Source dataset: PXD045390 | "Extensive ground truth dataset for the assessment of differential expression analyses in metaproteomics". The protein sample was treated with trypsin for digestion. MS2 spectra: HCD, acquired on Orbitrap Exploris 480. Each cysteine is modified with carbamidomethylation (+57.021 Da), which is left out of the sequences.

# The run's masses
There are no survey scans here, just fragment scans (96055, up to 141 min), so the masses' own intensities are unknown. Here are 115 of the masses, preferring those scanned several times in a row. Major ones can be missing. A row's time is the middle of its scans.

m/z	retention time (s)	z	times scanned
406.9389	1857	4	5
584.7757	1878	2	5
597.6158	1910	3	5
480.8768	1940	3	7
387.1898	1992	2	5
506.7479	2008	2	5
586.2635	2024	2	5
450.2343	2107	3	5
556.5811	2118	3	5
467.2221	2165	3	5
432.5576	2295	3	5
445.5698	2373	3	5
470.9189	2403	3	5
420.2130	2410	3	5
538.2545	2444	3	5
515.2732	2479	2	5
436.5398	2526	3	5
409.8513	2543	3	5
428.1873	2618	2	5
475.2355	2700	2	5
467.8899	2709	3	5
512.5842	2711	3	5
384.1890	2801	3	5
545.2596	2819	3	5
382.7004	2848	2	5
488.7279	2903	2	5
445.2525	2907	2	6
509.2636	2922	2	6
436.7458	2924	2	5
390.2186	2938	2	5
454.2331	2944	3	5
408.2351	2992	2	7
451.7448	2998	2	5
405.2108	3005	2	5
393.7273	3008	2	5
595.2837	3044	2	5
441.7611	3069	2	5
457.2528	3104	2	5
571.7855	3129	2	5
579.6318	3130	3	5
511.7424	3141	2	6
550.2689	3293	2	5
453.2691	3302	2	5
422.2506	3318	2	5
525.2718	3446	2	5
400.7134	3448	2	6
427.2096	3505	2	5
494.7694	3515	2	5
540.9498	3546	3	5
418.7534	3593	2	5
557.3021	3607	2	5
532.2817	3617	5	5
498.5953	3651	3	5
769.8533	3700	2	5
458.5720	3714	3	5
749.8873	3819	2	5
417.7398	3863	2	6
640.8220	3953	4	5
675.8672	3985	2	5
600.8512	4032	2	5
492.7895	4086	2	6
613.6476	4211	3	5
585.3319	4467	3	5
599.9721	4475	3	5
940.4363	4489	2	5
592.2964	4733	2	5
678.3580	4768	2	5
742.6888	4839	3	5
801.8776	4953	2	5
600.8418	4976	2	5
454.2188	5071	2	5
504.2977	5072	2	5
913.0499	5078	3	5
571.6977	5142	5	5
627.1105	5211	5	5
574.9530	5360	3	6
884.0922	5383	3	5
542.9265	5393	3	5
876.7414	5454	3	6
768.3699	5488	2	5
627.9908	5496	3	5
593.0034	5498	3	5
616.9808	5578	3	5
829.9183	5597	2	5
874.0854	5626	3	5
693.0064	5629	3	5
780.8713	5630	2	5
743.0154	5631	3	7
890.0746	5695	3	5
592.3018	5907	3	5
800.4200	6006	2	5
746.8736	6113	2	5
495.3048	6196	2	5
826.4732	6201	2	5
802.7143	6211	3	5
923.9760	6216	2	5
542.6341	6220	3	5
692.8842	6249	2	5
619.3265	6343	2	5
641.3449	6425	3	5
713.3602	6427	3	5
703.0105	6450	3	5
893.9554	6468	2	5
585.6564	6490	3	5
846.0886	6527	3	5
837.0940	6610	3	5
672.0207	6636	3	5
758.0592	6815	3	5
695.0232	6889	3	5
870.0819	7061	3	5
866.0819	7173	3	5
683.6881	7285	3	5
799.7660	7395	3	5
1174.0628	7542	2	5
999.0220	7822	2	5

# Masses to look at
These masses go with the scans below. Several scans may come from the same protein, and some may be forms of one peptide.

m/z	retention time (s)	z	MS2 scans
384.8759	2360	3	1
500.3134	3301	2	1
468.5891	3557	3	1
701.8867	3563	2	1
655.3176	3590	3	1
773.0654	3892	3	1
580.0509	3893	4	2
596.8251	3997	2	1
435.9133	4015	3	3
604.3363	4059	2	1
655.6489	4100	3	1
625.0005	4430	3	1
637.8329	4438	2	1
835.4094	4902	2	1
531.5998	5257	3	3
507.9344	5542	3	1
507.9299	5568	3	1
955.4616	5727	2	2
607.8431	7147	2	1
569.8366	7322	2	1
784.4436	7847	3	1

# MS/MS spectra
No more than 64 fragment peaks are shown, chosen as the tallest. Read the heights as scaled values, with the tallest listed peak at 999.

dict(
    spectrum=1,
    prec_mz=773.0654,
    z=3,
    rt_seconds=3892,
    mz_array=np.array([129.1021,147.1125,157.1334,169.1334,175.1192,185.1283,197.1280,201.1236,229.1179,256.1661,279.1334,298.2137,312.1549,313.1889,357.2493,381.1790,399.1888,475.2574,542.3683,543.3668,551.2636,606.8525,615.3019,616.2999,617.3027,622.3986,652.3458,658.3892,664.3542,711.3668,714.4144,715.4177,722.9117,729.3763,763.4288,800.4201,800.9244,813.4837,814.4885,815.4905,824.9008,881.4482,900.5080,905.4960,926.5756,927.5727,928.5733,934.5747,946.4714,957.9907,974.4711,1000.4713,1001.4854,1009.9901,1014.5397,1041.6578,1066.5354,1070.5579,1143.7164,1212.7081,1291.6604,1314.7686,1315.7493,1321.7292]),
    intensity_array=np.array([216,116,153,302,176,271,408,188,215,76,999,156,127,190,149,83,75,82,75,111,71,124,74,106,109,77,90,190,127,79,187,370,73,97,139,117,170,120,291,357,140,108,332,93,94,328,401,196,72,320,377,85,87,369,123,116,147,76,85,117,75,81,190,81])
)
Rank 1: LAIAGELTEDSRKEQSGAGLDR as its M+1 isotope, 0.90
From: 2-oxo-4-hydroxy-4-carboxy-5-ureidoimidazoline decarboxylase (RL3586, Q1MDA2, Rhizobium johnstonii)
Peaks accounted for: 157.1334 is a2 | 175.1192 is y1 | 185.1283 is b2 | 298.2137 is b3 | 652.3458 is y12++ | 824.9008 is y15++ | 881.4482 is y16++ | 974.4711 is y18++ | 1001.4854 is y19-NH3++ | 1009.9901 is y19++ | 1066.5354 is y20++

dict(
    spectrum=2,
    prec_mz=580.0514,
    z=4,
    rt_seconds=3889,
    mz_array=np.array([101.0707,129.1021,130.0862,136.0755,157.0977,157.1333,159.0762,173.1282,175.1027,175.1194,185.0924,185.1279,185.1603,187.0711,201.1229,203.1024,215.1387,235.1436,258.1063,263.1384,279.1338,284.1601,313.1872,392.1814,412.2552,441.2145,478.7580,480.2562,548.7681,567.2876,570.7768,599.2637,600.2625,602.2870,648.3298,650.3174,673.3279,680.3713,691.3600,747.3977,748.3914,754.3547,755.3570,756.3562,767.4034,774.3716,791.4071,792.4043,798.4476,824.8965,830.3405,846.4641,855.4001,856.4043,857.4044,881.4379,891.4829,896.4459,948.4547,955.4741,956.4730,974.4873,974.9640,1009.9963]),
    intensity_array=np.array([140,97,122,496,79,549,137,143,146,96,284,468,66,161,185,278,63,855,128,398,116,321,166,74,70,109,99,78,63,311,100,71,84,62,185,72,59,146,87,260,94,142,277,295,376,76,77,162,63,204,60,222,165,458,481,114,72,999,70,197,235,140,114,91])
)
Rank 1: LAIAGELTEDSRKEQSGAGLDR as its M+1 isotope, 0.90
From: 2-oxo-4-hydroxy-4-carboxy-5-ureidoimidazoline decarboxylase (RL3586, Q1MDA2, Rhizobium johnstonii)
Peaks accounted for: 101.0707 is imm(Q) | 157.1333 is a2 | 175.1194 is y1 | 185.1279 is b2 | 748.3914 is b14-H2O++ | 774.3716 is y14++ | 824.8965 is y15++ | 881.4379 is y16++ | 1009.9963 is y19++

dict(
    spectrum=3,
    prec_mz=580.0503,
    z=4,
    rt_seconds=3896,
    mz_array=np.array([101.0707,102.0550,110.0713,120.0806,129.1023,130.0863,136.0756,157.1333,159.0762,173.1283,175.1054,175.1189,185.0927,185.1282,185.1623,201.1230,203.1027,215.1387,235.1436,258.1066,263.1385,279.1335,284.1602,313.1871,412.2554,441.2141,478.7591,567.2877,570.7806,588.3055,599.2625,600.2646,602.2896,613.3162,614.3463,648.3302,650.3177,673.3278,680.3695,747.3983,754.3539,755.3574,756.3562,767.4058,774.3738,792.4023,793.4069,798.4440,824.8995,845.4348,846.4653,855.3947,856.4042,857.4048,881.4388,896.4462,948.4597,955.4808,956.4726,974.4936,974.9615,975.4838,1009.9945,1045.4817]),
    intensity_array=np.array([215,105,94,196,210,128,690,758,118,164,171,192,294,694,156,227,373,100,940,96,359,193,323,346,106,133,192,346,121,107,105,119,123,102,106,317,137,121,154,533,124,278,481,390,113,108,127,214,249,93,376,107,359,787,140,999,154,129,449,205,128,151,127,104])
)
Rank 1: LAIAGELTEDSRKEQSGAGLDR as its M+1 isotope, 0.90
From: 2-oxo-4-hydroxy-4-carboxy-5-ureidoimidazoline decarboxylase (RL3586, Q1MDA2, Rhizobium johnstonii)
Peaks accounted for: 101.0707 is imm(Q) | 102.0550 is imm(E) | 157.1333 is a2 | 175.1189 is y1 | 185.1282 is b2 | 588.3055 is y6 | 774.3738 is y14++ | 824.8995 is y15++ | 881.4388 is y16++ | 1009.9945 is y19++

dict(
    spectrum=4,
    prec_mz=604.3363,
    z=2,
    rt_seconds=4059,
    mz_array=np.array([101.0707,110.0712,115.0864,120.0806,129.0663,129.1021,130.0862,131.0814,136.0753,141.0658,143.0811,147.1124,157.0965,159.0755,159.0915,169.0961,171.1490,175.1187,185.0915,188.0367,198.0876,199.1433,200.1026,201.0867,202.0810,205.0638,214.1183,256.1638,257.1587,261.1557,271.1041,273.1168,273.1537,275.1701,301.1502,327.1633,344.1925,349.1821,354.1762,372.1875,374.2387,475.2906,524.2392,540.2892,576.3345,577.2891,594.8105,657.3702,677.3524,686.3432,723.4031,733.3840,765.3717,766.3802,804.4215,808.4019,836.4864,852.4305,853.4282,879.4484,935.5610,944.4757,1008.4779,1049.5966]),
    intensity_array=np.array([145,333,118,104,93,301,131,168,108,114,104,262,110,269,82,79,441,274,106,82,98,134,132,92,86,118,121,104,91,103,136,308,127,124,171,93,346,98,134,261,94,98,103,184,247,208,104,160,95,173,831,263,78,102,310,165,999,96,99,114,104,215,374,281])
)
Rank 1: ASGGVIFTTVQK, 0.99
From: Type I restriction enzyme endonuclease subunit (hsdRp11, Q1M6T7, Rhizobium johnstonii)
Peaks accounted for: 101.0707 is imm(Q) | 120.0806 is imm(F) | 129.1021 is y1-H2O | 130.0862 is y1-NH3 | 131.0814 is a2 | 141.0658 is b2-H2O | 147.1124 is y1 | 157.0965 is internal GV | 159.0755 is b2 | 198.0876 is b3-H2O | 202.0810 is internal SGG | 214.1183 is internal GGV | 257.1587 is y2-H2O | 273.1168 is b4 | 275.1701 is y2 | 301.1502 is internal SGGV | 344.1925 is a5 | 354.1762 is b5-H2O | 372.1875 is b5 | 374.2387 is y3 | 475.2906 is y4 | 576.3345 is y5 | 723.4031 is y6 | 733.3840 is b8 | 836.4864 is y7 | 935.5610 is y8 | 1049.5966 is y10

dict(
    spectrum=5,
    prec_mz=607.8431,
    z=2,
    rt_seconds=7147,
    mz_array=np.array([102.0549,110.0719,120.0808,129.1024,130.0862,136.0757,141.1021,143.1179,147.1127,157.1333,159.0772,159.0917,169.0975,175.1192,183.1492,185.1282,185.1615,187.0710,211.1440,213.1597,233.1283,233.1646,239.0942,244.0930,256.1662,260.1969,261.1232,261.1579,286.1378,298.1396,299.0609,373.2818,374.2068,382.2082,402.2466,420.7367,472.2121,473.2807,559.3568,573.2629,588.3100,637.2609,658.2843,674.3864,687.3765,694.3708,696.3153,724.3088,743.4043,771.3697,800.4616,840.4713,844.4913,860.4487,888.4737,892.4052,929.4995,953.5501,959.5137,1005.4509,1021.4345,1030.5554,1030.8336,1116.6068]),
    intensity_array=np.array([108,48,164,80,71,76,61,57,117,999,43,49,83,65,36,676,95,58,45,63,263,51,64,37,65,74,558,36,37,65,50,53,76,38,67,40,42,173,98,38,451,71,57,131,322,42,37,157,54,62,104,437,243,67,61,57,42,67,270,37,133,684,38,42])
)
Rank 1: ALADGIDWILK, 0.99
From: Type I restriction enzyme endonuclease subunit (hsdRp11, Q1M6T7, Rhizobium johnstonii)
Peaks accounted for: 129.1024 is y1-H2O | 130.0862 is y1-NH3 | 147.1127 is y1 | 157.1333 is a2 | 159.0772 is internal AD-CO | 159.0917 is imm(W) | 185.1282 is b2 | 187.0710 is internal AD | 244.0930 is internal ADG | 256.1662 is b3 | 260.1969 is y2 | 286.1378 is internal DGI | 373.2818 is y3 | 559.3568 is y4 | 674.3864 is y5 | 844.4913 is y7 | 959.5137 is y8 | 1030.5554 is y9

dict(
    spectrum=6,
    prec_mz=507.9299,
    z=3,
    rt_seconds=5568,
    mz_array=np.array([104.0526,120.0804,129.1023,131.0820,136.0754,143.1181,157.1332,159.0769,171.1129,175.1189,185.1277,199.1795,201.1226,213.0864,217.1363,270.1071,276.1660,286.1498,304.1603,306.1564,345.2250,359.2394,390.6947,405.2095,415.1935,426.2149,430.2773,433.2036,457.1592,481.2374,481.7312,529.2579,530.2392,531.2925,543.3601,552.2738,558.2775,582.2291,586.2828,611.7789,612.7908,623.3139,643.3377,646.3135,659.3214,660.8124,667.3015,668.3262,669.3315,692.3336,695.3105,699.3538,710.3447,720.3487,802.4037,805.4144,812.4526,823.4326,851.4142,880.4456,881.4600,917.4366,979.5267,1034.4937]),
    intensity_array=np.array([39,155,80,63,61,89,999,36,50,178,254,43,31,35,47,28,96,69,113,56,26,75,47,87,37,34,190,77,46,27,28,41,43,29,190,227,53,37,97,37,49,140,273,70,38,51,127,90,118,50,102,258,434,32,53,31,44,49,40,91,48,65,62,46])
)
Rank 1: GLGKDDILSAFETR, 0.90
From: 2-oxo-4-hydroxy-4-carboxy-5-ureidoimidazoline decarboxylase (RL3586, Q1MDA2, Rhizobium johnstonii)
Peaks accounted for: 120.0804 is imm(F) | 143.1181 is a2 | 171.1129 is b2 | 175.1189 is y1 | 276.1660 is y2 | 405.2095 is y3 | 552.2738 is y4 | 586.2828 is b6 | 623.3139 is y5 | 692.3336 is y6-H2O | 710.3447 is y6 | 805.4144 is y7-H2O | 812.4526 is b8 | 823.4326 is y7
Looks chimeric with: LATHDATLGVLAALR, charge 3, m/z 507.96; its peaks: 185.1277 is b2 | 359.2394 is y3 | 430.2773 is y4 | 543.3601 is y5 | 880.4456 is b9 | 979.5267 is b10

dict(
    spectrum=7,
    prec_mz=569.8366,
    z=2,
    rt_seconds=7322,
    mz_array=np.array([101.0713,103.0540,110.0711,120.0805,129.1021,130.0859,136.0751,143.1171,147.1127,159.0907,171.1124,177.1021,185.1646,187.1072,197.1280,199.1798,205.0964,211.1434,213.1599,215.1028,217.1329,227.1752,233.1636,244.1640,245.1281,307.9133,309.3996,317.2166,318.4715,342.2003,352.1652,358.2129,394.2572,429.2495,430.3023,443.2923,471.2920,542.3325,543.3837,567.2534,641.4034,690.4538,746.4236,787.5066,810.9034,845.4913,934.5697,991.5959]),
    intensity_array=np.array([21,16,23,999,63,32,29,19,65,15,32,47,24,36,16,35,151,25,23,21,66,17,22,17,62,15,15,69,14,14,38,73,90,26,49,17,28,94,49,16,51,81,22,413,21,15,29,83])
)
Rank 1: FGFPFIIAVK, 0.99
From: 2-oxo-4-hydroxy-4-carboxy-5-ureidoimidazoline decarboxylase (RL3586, Q1MDA2, Rhizobium johnstonii)
Peaks accounted for: 120.0805 is imm(F) | 129.1021 is y1-H2O | 130.0859 is y1-NH3 | 143.1171 is internal AV-CO | 147.1127 is y1 | 171.1124 is internal AV | 177.1021 is a2 | 199.1798 is internal II-CO | 205.0964 is b2 | 217.1329 is internal FP-CO | 227.1752 is internal II | 245.1281 is internal FP | 317.2166 is y3 | 352.1652 is b3 | 358.2129 is internal PFI | 394.2572 is y7++ | 430.3023 is y4 | 471.2920 is internal PFII | 542.3325 is internal PFIIA | 543.3837 is y5 | 641.4034 is internal PFIIAV | 690.4538 is y6 | 787.5066 is y7 | 934.5697 is y8 | 991.5959 is y9

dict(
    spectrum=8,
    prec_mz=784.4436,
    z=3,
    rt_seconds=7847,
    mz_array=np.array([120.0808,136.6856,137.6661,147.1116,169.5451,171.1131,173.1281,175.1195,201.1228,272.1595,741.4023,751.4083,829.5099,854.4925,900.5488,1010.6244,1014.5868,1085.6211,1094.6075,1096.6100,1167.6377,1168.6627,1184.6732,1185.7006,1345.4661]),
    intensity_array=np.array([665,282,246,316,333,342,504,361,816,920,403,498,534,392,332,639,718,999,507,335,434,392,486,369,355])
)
Rank 1: SLAVEQLLNQAVANAEIVDILK, 0.65; or SIAVEQLLNQAVANAEIVDILK, 0.35
From: Type I restriction enzyme endonuclease subunit (hsdRp11, Q1M6T7, Rhizobium johnstonii)
Peaks accounted for (best match): 147.1116 is y1 | 171.1131 is internal AV | 173.1281 is a2 | 201.1228 is b2 | 272.1595 is b3 | 741.4023 is b7 | 829.5099 is y7 | 854.4925 is b8 | 900.5488 is y8 | 1014.5868 is y9 | 1085.6211 is y10 | 1096.6100 is b10 | 1167.6377 is b11 | 1184.6732 is y11

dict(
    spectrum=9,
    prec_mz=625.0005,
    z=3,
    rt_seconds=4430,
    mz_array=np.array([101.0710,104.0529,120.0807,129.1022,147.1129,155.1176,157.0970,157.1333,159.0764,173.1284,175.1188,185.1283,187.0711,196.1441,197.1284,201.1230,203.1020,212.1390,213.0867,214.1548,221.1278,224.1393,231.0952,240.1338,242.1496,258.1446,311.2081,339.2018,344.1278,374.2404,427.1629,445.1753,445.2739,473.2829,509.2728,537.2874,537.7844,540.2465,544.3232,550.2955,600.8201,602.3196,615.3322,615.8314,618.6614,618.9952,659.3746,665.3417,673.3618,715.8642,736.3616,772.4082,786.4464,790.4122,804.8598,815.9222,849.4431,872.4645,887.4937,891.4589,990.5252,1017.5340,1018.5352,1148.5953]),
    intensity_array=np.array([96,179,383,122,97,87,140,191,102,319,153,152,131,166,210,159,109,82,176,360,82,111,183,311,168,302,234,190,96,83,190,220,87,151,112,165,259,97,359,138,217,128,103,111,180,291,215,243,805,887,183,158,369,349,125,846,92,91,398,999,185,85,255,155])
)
Rank 1: QLSITETPSLVEENRR as its M+1 isotope, 0.99
From: Type I restriction enzyme endonuclease subunit (hsdRp11, Q1M6T7, Rhizobium johnstonii)
Peaks accounted for: 101.0710 is a1 | 175.1188 is y1 | 214.1548 is a2 | 224.1393 is b2-H2O | 242.1496 is b2 | 550.2955 is y9++ | 600.8201 is y10++ | 618.6614 is parent-H2O+++ | 618.9952 is parent-NH3+++ | 665.3417 is y11++ | 715.8642 is y12++ | 772.4082 is y13++ | 815.9222 is y14++ | 849.4431 is b15++ | 872.4645 is y15++

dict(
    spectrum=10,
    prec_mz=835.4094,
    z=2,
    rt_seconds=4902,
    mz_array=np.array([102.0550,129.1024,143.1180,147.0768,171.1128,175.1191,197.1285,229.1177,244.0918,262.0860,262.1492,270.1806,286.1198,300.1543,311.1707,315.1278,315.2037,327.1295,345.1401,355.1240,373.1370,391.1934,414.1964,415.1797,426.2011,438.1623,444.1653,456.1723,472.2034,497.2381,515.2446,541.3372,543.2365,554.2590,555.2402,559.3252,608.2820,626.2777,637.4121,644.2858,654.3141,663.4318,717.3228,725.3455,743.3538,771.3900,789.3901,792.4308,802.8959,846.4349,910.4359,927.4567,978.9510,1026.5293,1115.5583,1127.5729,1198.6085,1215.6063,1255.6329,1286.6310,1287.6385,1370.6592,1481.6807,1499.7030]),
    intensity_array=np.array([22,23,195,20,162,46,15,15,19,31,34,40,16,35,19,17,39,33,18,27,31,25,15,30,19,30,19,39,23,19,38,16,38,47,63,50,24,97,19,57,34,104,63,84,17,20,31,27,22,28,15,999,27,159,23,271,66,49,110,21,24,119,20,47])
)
Rank 1: AVEDGATVPIYYESR, 0.99
From: Type I restriction enzyme endonuclease subunit (hsdRp11, Q1M6T7, Rhizobium johnstonii)
Peaks accounted for: 102.0550 is imm(E) | 143.1180 is a2 | 171.1128 is b2 | 175.1191 is y1 | 197.1285 is internal VP | 229.1177 is internal VE | 244.0918 is internal DGA | 262.1492 is y2 | 300.1543 is b3 | 345.1401 is internal DGAT | 373.1370 is internal EDGA | 391.1934 is y3 | 415.1797 is b4 | 472.2034 is b5 | 515.2446 is a6 | 543.2365 is b6 | 554.2590 is y4 | 626.2777 is b7-H2O | 644.2858 is b7 | 717.3228 is y5 | 725.3455 is b8-H2O | 743.3538 is b8 | 910.4359 is y7-NH3 | 927.4567 is y7 | 1026.5293 is y8 | 1127.5729 is y9 | 1198.6085 is y10 | 1255.6329 is y11 | 1370.6592 is y12 | 1481.6807 is y13-H2O | 1499.7030 is y13
Looks chimeric with: GVLLASPANPTGTVTDR, charge 2, m/z 834.95; its peaks: 270.1806 is b3 | 541.3372 is b6 | 846.4349 is y8 | 1286.6310 is y13

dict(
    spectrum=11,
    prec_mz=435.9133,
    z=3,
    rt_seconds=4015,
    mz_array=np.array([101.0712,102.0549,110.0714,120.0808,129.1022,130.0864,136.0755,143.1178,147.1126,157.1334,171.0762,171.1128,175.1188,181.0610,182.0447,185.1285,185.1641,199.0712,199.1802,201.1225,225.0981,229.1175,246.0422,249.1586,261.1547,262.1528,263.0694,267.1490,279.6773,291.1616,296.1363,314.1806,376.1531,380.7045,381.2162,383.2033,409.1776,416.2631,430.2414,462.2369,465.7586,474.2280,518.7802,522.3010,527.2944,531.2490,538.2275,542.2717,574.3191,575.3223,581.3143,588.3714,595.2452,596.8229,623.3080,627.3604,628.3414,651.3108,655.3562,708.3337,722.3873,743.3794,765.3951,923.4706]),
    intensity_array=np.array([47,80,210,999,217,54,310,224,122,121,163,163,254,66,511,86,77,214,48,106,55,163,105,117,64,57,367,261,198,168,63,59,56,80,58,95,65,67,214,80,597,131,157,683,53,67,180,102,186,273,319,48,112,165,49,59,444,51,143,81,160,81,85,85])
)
Rank 1: LGVLSAHPDLAGR, 0.99
From: 2-oxo-4-hydroxy-4-carboxy-5-ureidoimidazoline decarboxylase (RL3586, Q1MDA2, Rhizobium johnstonii)
Peaks accounted for: 110.0714 is imm(H) | 143.1178 is a2 | 171.1128 is b2 | 175.1188 is y1 | 296.1363 is internal SAH | 383.2033 is y7++ | 416.2631 is y4 | 430.2414 is parent-NH3+++ | 462.2369 is y9++ | 518.7802 is y10++ | 596.8229 is y12++ | 628.3414 is y6 | 765.3951 is y7 | 923.4706 is y9
Looks chimeric with: ISHFGLLEM[Oxidation]SR, charge 3, m/z 435.89; its peaks: 201.1225 is b2 | 262.1528 is y2 | 538.2275 is y4 | 542.2717 is b5 | 651.3108 is y5 | 655.3562 is b6

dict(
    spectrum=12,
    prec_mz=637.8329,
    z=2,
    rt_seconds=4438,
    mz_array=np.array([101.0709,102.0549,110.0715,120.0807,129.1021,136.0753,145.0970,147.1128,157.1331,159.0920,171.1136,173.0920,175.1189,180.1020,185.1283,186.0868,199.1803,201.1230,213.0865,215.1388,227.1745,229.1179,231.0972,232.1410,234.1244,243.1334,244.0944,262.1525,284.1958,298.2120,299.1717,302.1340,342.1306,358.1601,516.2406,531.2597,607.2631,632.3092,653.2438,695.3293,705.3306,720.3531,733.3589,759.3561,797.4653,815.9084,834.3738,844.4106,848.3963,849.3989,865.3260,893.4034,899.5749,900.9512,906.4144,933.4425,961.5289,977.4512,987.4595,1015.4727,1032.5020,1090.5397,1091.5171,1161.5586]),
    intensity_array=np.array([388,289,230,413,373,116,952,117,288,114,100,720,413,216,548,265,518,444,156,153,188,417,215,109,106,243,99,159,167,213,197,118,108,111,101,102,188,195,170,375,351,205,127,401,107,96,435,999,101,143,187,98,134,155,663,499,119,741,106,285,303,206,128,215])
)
Rank 1: LAIAGELTEDSR, 0.99
From: 2-oxo-4-hydroxy-4-carboxy-5-ureidoimidazoline decarboxylase (RL3586, Q1MDA2, Rhizobium johnstonii)
Peaks accounted for: 102.0549 is imm(E) | 157.1331 is a2 | 175.1189 is y1 | 185.1283 is b2 | 262.1525 is y2 | 298.2120 is b3 | 607.2631 is y5 | 720.3531 is y6 | 849.3989 is y7 | 906.4144 is y8 | 977.4512 is y9 | 1090.5397 is y10

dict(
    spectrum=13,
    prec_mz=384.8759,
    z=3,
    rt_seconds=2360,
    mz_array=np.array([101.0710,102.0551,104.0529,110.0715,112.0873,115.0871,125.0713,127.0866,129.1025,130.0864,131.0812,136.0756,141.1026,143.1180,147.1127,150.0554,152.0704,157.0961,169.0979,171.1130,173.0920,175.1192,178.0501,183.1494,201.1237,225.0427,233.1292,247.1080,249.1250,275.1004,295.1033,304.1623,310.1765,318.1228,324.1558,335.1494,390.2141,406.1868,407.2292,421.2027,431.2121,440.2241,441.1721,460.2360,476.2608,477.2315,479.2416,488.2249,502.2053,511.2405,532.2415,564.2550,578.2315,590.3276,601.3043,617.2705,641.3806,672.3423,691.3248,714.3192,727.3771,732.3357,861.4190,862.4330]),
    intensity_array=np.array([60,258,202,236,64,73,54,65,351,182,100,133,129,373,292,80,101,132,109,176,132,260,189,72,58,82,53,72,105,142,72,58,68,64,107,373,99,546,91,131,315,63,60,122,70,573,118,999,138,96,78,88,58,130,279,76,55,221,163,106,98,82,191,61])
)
Rank 1: SPIQHLSGTGR, 0.55
From: AraC family transcriptional regulator (pRL120449, Q1M415, Rhizobium johnstonii), if the peptide is right
Peaks accounted for: 101.0710 is imm(Q) | 110.0715 is imm(H) | 112.0873 is imm(R-NH3) | 157.0961 is a2 | 175.1192 is y1 | 390.2141 is y4 | 476.2608 is y9-NH3++ | 590.3276 is y6 | 727.3771 is y7

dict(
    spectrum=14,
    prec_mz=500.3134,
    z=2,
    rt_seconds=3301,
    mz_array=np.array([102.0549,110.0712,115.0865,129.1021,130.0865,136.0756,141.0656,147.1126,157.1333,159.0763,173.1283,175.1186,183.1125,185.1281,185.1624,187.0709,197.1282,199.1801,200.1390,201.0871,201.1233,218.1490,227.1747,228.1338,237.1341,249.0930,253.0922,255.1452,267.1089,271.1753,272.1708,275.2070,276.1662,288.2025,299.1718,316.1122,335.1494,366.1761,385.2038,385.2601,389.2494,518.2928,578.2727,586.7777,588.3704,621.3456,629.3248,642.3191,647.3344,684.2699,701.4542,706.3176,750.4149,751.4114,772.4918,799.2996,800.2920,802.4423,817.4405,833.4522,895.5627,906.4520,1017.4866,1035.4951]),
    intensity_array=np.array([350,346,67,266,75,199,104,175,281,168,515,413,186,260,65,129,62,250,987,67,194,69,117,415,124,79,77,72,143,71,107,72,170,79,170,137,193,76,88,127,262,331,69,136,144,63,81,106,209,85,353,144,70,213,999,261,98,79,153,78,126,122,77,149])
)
Rank 1: NLALEALKK, 0.99
From: Type I restriction enzyme endonuclease subunit (hsdRp11, Q1M6T7, Rhizobium johnstonii)
Peaks accounted for: 102.0549 is imm(E) | 129.1021 is y1-H2O | 130.0865 is y1-NH3 | 147.1126 is y1 | 200.1390 is a2 | 228.1338 is b2 | 271.1753 is a3 | 275.2070 is y2 | 299.1718 is b3 | 588.3704 is y5 | 701.4542 is y6 | 772.4918 is y7
Looks chimeric with: ILVHETGTEELTR, charge 3, m/z 499.94; its peaks: 175.1186 is y1 | 227.1747 is b2 | 276.1662 is y2 | 389.2494 is y3 | 518.2928 is y4 | 647.3344 is y5 | 750.4149 is b7 | 906.4520 is y8 | 1035.4951 is y9

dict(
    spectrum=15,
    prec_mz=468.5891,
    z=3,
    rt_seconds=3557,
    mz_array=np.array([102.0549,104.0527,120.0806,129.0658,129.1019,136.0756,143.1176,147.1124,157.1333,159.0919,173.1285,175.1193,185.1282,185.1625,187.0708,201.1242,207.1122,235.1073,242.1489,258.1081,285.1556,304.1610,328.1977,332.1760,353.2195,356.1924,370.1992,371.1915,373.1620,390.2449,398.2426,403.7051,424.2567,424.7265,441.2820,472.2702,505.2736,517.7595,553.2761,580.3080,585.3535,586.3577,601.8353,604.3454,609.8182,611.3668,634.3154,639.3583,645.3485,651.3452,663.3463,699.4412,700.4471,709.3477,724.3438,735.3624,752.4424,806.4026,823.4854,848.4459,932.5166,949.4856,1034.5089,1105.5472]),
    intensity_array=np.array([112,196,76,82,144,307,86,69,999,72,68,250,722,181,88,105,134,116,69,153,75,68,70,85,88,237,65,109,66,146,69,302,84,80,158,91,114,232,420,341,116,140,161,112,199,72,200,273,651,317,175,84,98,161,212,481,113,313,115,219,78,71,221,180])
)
Rank 1: LAIAGELTEDSRK as its M+1 isotope, 0.99
From: 2-oxo-4-hydroxy-4-carboxy-5-ureidoimidazoline decarboxylase (RL3586, Q1MDA2, Rhizobium johnstonii)
Peaks accounted for: 102.0549 is imm(E) | 129.0658 is internal AG | 129.1019 is y1-H2O | 147.1124 is y1 | 157.1333 is a2 | 185.1282 is b2 | 187.0708 is internal GE | 242.1489 is internal IAG | 258.1081 is internal AGE | 371.1915 is internal IAGE | 390.2449 is y3 | 424.7265 is y7++ | 505.2736 is y4 | 517.7595 is y9++ | 553.2761 is y10++ | 609.8182 is y11++ | 634.3154 is y5 | 735.3624 is y6 | 848.4459 is y7 | 1034.5089 is y9 | 1105.5472 is y10

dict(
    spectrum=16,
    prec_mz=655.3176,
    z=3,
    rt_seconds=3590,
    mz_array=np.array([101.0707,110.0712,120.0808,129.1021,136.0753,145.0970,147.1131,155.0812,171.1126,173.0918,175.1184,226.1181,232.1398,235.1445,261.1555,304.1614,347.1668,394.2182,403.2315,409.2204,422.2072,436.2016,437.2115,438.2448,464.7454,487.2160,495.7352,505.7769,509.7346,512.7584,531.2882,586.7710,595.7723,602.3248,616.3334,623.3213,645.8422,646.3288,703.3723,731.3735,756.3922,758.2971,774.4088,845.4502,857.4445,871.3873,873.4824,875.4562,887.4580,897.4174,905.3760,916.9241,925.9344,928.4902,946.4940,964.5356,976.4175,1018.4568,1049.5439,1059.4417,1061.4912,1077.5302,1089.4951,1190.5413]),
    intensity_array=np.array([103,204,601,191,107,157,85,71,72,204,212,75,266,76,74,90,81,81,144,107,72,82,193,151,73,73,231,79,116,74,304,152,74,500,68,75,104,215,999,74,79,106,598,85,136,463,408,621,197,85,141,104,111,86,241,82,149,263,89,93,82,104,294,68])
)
Rank 1: IGNGRDEEFATATAQVER, 0.99
From: 2-oxo-4-hydroxy-4-carboxy-5-ureidoimidazoline decarboxylase (RL3586, Q1MDA2, Rhizobium johnstonii)
Peaks accounted for: 101.0707 is imm(Q) | 120.0808 is imm(F) | 145.0970 is internal AT-CO | 155.0812 is internal AT-H2O | 171.1126 is b2 | 173.0918 is internal AT | 175.1184 is y1 | 304.1614 is y2 | 403.2315 is y3 | 436.2016 is b8++ | 464.7454 is y9-H2O++ | 509.7346 is b9++ | 531.2882 is y4 | 586.7710 is b11-H2O++ | 595.7723 is b11++ | 602.3248 is y5 | 703.3723 is y6 | 756.3922 is y7-H2O | 774.4088 is y7 | 857.4445 is y8-H2O | 871.3873 is b8 | 875.4562 is y8 | 897.4174 is y16++ | 916.9241 is y17-H2O++ | 925.9344 is y17++ | 928.4902 is y9-H2O | 946.4940 is y9 | 1018.4568 is b9 | 1089.4951 is b10 | 1190.5413 is b11

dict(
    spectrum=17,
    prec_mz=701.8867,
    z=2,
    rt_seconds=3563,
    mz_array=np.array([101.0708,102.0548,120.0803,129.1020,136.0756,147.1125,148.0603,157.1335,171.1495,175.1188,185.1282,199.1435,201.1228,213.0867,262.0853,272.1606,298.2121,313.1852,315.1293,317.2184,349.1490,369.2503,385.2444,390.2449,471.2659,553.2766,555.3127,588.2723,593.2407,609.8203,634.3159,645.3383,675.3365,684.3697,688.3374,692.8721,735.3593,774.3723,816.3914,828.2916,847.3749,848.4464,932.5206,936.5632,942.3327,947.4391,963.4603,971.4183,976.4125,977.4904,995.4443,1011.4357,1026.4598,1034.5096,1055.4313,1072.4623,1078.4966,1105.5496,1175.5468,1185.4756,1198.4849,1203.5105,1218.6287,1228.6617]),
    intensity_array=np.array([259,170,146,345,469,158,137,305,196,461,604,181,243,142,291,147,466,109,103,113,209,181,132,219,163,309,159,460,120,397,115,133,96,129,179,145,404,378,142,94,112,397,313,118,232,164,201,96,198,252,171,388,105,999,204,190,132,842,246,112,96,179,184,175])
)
Compared with scan 12, this peptide measures about 128.11 Da heavier. Recurring here: that scan's b2 and b3. Shifted by that mass: that scan's y5 to 735.3593 (y6 here), y6 to 848.4464 (y7 here), y7 to 977.4904 (y8 here), y8 to 1034.5096 (y9 here), y9 to 1105.5496 (y10 here).
Rank 1: LAIAGELTEDSRK, 0.90
From: 2-oxo-4-hydroxy-4-carboxy-5-ureidoimidazoline decarboxylase (RL3586, Q1MDA2, Rhizobium johnstonii)
Peaks accounted for: 102.0548 is imm(E) | 129.1020 is y1-H2O | 147.1125 is y1 | 157.1335 is a2 | 185.1282 is b2 | 298.2121 is b3 | 313.1852 is internal AIAG | 369.2503 is b4 | 390.2449 is y3 | 553.2766 is y10++ | 555.3127 is b6 | 609.8203 is y11++ | 634.3159 is y5 | 645.3383 is y12++ | 692.8721 is parent-H2O++ | 735.3593 is y6 | 848.4464 is y7 | 977.4904 is y8 | 1034.5096 is y9 | 1105.5496 is y10 | 1218.6287 is y11

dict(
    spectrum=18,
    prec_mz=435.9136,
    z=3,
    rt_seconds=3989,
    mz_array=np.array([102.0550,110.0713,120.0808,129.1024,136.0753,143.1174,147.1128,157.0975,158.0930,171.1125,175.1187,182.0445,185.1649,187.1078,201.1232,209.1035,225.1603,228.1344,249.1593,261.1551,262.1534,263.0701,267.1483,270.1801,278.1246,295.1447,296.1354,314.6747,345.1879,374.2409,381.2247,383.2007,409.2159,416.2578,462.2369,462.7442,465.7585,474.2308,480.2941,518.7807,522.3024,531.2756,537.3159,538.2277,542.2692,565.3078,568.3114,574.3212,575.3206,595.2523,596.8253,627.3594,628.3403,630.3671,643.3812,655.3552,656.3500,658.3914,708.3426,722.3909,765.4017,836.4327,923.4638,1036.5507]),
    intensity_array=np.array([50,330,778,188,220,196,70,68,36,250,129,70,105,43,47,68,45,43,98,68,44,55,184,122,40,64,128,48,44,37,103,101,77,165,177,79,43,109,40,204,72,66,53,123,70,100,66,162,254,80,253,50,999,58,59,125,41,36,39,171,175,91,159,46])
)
Same precursor as scan 11 and at about the same time. Shared peaks include scan 11's y4, y6, y7, y7++, y9, y9++, y10++ and y12++.
Rank 1: LGVLSAHPDLAGR, 0.99
From: 2-oxo-4-hydroxy-4-carboxy-5-ureidoimidazoline decarboxylase (RL3586, Q1MDA2, Rhizobium johnstonii)
Peaks accounted for: 110.0713 is imm(H) | 129.1024 is internal GV-CO | 143.1174 is a2 | 157.0975 is internal GV | 158.0930 is y1-NH3 | 171.1125 is b2 | 175.1187 is y1 | 201.1232 is internal LS | 209.1035 is internal AH | 270.1801 is b3 | 278.1246 is internal SAH-H2O | 296.1354 is internal SAH | 314.6747 is y6++ | 383.2007 is y7++ | 409.2159 is internal LSAH | 416.2578 is y4 | 462.2369 is y9++ | 518.7807 is y10++ | 568.3114 is y11++ | 596.8253 is y12++ | 628.3403 is y6 | 765.4017 is y7 | 836.4327 is y8 | 923.4638 is y9 | 1036.5507 is y10

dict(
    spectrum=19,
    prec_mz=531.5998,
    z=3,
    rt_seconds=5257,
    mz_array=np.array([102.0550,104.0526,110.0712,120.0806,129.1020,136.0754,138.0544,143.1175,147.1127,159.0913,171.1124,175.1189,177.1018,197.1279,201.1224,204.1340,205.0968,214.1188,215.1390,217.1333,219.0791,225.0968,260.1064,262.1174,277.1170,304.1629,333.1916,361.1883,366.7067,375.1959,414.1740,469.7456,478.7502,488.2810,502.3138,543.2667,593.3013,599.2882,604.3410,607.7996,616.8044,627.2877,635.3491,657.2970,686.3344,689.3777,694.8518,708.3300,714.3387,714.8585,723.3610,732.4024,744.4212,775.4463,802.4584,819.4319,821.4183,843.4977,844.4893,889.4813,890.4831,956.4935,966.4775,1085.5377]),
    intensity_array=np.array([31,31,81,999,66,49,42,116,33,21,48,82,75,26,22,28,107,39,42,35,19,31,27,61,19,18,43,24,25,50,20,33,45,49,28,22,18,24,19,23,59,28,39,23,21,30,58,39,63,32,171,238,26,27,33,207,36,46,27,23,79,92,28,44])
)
Rank 1: FGGVFEHSPFIAER, 0.99
From: 2-oxo-4-hydroxy-4-carboxy-5-ureidoimidazoline decarboxylase (RL3586, Q1MDA2, Rhizobium johnstonii)
Peaks accounted for: 102.0550 is imm(E) | 110.0712 is imm(H) | 120.0806 is imm(F) | 175.1189 is y1 | 177.1018 is a2 | 205.0968 is b2 | 214.1188 is internal GGV | 225.0968 is internal HS | 262.1174 is b3 | 277.1170 is internal FE | 304.1629 is y2 | 333.1916 is a4 | 361.1883 is b4 | 366.7067 is y6++ | 375.1959 is y3 | 414.1740 is internal FEH | 469.7456 is y8-H2O++ | 478.7502 is y8++ | 488.2810 is y4 | 543.2667 is y9++ | 607.7996 is y10-H2O++ | 616.8044 is y10++ | 635.3491 is y5 | 686.3344 is y12-NH3++ | 694.8518 is y12++ | 723.3610 is y13++ | 732.4024 is y6 | 819.4319 is y7 | 956.4935 is y8 | 1085.5377 is y9

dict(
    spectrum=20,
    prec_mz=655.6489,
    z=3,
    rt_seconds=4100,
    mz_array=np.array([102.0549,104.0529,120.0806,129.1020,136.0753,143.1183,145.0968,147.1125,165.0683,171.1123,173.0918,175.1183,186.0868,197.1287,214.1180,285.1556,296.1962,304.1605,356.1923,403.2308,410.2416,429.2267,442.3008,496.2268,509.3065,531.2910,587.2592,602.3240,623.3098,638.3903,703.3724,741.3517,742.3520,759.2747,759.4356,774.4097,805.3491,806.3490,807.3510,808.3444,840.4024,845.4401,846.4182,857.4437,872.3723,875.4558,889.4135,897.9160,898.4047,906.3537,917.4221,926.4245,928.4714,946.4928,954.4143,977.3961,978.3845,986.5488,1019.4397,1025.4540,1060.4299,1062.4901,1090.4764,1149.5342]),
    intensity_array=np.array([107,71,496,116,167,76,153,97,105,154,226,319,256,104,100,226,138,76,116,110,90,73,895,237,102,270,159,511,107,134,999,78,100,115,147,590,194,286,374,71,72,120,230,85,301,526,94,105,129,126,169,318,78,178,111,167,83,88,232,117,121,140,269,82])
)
Compared with scan 16, this peptide measures about 0.99 Da heavier. The peaks in common include scan 16's y2, y3, y4, y5, y6, y7, y8 and y9. Moved by the same mass, divided by the ion's charge: that scan's b8 to 872.3723, b9 to 1019.4397, b10 to 1090.4764, y16++ to 897.9160, y17++ to 926.4245.
Rank 1: IGN[Deamidated]GRDEEFATATAQVER, 0.90
From: 2-oxo-4-hydroxy-4-carboxy-5-ureidoimidazoline decarboxylase (RL3586, Q1MDA2, Rhizobium johnstonii)
Peaks accounted for: 102.0549 is imm(E) | 120.0806 is imm(F) | 143.1183 is a2 | 145.0968 is internal AT-CO | 171.1123 is b2 | 173.0918 is internal AT | 175.1183 is y1 | 304.1605 is y2 | 403.2308 is y3 | 429.2267 is y8-H2O++ | 531.2910 is y4 | 587.2592 is b11-H2O++ | 602.3240 is y5 | 703.3724 is y6 | 774.4097 is y7 | 840.4024 is y15++ | 857.4437 is y8-H2O | 872.3723 is b8 | 875.4558 is y8 | 897.9160 is y16++ | 917.4221 is y17-H2O++ | 926.4245 is y17++ | 946.4928 is y9 | 1019.4397 is b9 | 1090.4764 is b10

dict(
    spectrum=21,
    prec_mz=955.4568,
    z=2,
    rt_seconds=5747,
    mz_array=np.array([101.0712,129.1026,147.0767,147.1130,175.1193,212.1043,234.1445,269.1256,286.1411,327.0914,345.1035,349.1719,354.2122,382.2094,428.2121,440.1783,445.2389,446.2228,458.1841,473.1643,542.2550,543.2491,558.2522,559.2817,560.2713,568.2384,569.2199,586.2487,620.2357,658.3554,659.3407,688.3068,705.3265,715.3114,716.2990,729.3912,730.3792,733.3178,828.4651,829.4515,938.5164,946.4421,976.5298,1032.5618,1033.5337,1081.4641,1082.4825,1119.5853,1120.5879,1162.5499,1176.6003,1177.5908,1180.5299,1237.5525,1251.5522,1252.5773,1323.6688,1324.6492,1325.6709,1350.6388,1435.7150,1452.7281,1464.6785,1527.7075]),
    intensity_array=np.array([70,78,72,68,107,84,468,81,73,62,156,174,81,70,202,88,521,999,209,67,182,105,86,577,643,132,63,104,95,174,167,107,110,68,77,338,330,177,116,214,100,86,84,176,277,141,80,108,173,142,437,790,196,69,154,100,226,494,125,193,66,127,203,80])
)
Rank 1: no confident match
A peptide near this m/z would explain some peaks: IGDGDQFGSGFVAVNPNSK, charge 2, m/z 954.96; its peaks: 147.1130 is y1 | 234.1445 is y2 | 286.1411 is b3 | 445.2389 is y4 | 559.2817 is y5 | 586.2487 is b6 | 658.3554 is y6 | 729.3912 is y7 | 733.3178 is b7 | 1081.4641 is b11 | 1119.5853 is y11 | 1176.6003 is y12 | 1180.5299 is b12 | 1323.6688 is y13 | 1350.6388 is b14 | 1464.6785 is b15

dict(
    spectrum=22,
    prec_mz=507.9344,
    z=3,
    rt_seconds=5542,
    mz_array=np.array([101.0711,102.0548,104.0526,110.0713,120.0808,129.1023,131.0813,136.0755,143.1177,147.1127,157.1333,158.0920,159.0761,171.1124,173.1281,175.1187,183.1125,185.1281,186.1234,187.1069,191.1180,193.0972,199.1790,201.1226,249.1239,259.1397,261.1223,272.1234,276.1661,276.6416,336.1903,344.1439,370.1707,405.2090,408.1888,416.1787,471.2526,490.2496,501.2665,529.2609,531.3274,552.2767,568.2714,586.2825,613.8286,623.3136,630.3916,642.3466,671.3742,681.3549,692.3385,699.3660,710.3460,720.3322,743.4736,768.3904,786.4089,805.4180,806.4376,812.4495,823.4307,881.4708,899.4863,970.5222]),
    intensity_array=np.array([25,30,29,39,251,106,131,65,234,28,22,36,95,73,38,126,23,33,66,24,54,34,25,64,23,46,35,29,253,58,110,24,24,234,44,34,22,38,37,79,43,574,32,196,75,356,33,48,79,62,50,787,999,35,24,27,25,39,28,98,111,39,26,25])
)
The same precursor as scan 6 and at about the same time. The peaks in common include scan 6's b8, y1, y2, y3, y4, y5, y6 and y7.
Rank 1: GLGKDDILSAFETR, 0.99
From: 2-oxo-4-hydroxy-4-carboxy-5-ureidoimidazoline decarboxylase (RL3586, Q1MDA2, Rhizobium johnstonii)
Peaks accounted for: 102.0548 is imm(E) | 120.0808 is imm(F) | 131.0813 is internal SA-CO | 143.1177 is a2 | 158.0920 is y1-NH3 | 159.0761 is internal SA | 171.1124 is b2 | 173.1281 is internal LS-CO | 175.1187 is y1 | 183.1125 is internal LS-H2O | 186.1234 is internal GK | 201.1226 is internal LS | 259.1397 is y2-NH3 | 276.1661 is y2 | 276.6416 is y4++ | 344.1439 is internal DDI | 405.2090 is y3 | 416.1787 is internal GKDD | 471.2526 is b5 | 552.2767 is y4 | 568.2714 is b6-H2O | 586.2825 is b6 | 623.3136 is y5 | 671.3742 is a7 | 681.3549 is b7-H2O | 692.3385 is y6-H2O | 699.3660 is b7 | 710.3460 is y6 | 805.4180 is y7-H2O | 812.4495 is b8 | 823.4307 is y7 | 881.4708 is b9-H2O | 899.4863 is b9 | 970.5222 is b10

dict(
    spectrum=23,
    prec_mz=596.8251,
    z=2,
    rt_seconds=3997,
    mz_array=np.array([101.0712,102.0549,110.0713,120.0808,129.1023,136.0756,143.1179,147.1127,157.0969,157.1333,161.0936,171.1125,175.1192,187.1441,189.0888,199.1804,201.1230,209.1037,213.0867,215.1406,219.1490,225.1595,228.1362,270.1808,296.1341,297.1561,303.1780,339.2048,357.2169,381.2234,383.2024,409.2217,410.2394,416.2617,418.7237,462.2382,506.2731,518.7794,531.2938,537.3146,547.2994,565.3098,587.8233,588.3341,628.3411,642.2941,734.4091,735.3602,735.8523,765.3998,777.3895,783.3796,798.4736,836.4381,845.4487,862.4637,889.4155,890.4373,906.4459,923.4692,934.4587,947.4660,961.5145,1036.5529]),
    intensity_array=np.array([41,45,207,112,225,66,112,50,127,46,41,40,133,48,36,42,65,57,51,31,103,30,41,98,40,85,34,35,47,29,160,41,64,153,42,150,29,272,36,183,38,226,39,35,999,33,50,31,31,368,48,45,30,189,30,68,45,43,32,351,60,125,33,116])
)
Against scan 11, the neutral mass is about 113.08 Da lighter. Recurring here: scan 11's y1, y4, y6, y7, y7++, y9, y9++ and y10++.
Rank 1: GVLSAHPDLAGR, 0.99
From: 2-oxo-4-hydroxy-4-carboxy-5-ureidoimidazoline decarboxylase (RL3586, Q1MDA2, Rhizobium johnstonii)
Peaks accounted for: 110.0713 is imm(H) | 129.1023 is a2 | 157.0969 is b2 | 175.1192 is y1 | 201.1230 is internal LS | 209.1037 is internal AH | 213.0867 is internal PD | 270.1808 is b3 | 296.1341 is internal SAH | 303.1780 is y3 | 339.2048 is b4-H2O | 357.2169 is b4 | 383.2024 is y7++ | 409.2217 is internal LSAH | 410.2394 is b5-H2O | 416.2617 is y4 | 418.7237 is y8++ | 462.2382 is y9++ | 518.7794 is y10++ | 531.2938 is y5 | 537.3146 is a6 | 547.2994 is b6-H2O | 565.3098 is b6 | 587.8233 is parent-H2O++ | 628.3411 is y6 | 765.3998 is y7 | 777.3895 is b8 | 836.4381 is y8 | 906.4459 is y9-NH3 | 923.4692 is y9 | 961.5145 is b10 | 1036.5529 is y10

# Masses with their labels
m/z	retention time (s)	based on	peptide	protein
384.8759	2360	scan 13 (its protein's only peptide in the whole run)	SPIQHLSGTGR (uncertain)	AraC family transcriptional regulator (Q1M415), if the peptide is right (rests on one peptide)
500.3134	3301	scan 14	NLALEALKK	hsdRp11
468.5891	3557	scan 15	LAIAGELTEDSRK as its M+1 isotope	2-oxo-4-hydroxy-4-carboxy-5-ureidoimidazoline decarboxylase (Q1MDA2)
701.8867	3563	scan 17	LAIAGELTEDSRK	2-oxo-4-hydroxy-4-carboxy-5-ureidoimidazoline decarboxylase (Q1MDA2)
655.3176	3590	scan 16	IGNGRDEEFATATAQVER	2-oxo-4-hydroxy-4-carboxy-5-ureidoimidazoline decarboxylase (Q1MDA2)
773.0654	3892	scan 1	LAIAGELTEDSRKEQSGAGLDR as its M+1 isotope	2-oxo-4-hydroxy-4-carboxy-5-ureidoimidazoline decarboxylase (Q1MDA2)
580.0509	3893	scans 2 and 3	LAIAGELTEDSRKEQSGAGLDR as its M+1 isotope	2-oxo-4-hydroxy-4-carboxy-5-ureidoimidazoline decarboxylase (Q1MDA2)
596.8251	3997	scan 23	GVLSAHPDLAGR	2-oxo-4-hydroxy-4-carboxy-5-ureidoimidazoline decarboxylase (Q1MDA2)
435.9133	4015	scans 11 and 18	LGVLSAHPDLAGR	2-oxo-4-hydroxy-4-carboxy-5-ureidoimidazoline decarboxylase (Q1MDA2)
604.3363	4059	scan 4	ASGGVIFTTVQK	hsdRp11
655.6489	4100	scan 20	IGN[Deamidated]GRDEEFATATAQVER	2-oxo-4-hydroxy-4-carboxy-5-ureidoimidazoline decarboxylase (Q1MDA2)
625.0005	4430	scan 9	QLSITETPSLVEENRR as its M+1 isotope	hsdRp11
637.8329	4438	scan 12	LAIAGELTEDSR	2-oxo-4-hydroxy-4-carboxy-5-ureidoimidazoline decarboxylase (Q1MDA2)
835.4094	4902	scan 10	AVEDGATVPIYYESR	hsdRp11
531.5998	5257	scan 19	FGGVFEHSPFIAER	2-oxo-4-hydroxy-4-carboxy-5-ureidoimidazoline decarboxylase (Q1MDA2)
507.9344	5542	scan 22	GLGKDDILSAFETR	2-oxo-4-hydroxy-4-carboxy-5-ureidoimidazoline decarboxylase (Q1MDA2)
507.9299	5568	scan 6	GLGKDDILSAFETR	2-oxo-4-hydroxy-4-carboxy-5-ureidoimidazoline decarboxylase (Q1MDA2)
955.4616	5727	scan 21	unknown	-
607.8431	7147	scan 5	ALADGIDWILK	hsdRp11
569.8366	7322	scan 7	FGFPFIIAVK	2-oxo-4-hydroxy-4-carboxy-5-ureidoimidazoline decarboxylase (Q1MDA2)
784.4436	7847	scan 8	SLAVEQLLNQAVANAEIVDILK (I or L uncertain)	hsdRp11

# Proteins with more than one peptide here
- Scans 1, 2, 3, 6, 7, 11, 12, 15, 16, 17, 18, 19, 20, 22 and 23: 9 peptides of 2-oxo-4-hydroxy-4-carboxy-5-ureidoimidazoline decarboxylase (RL3586, Q1MDA2, Rhizobium johnstonii). These scans cover residues 10-23, 56-90 and 110-151 of its 165 residues.
- Scans 4, 5, 8, 9, 10 and 14: 6 peptides of Type I restriction enzyme endonuclease subunit (hsdRp11, Q1M6T7, Rhizobium johnstonii). These scans cover residues 85-100, 385-396, 488-502, 763-773, 847-868 and 895-903 of its 1064 residues.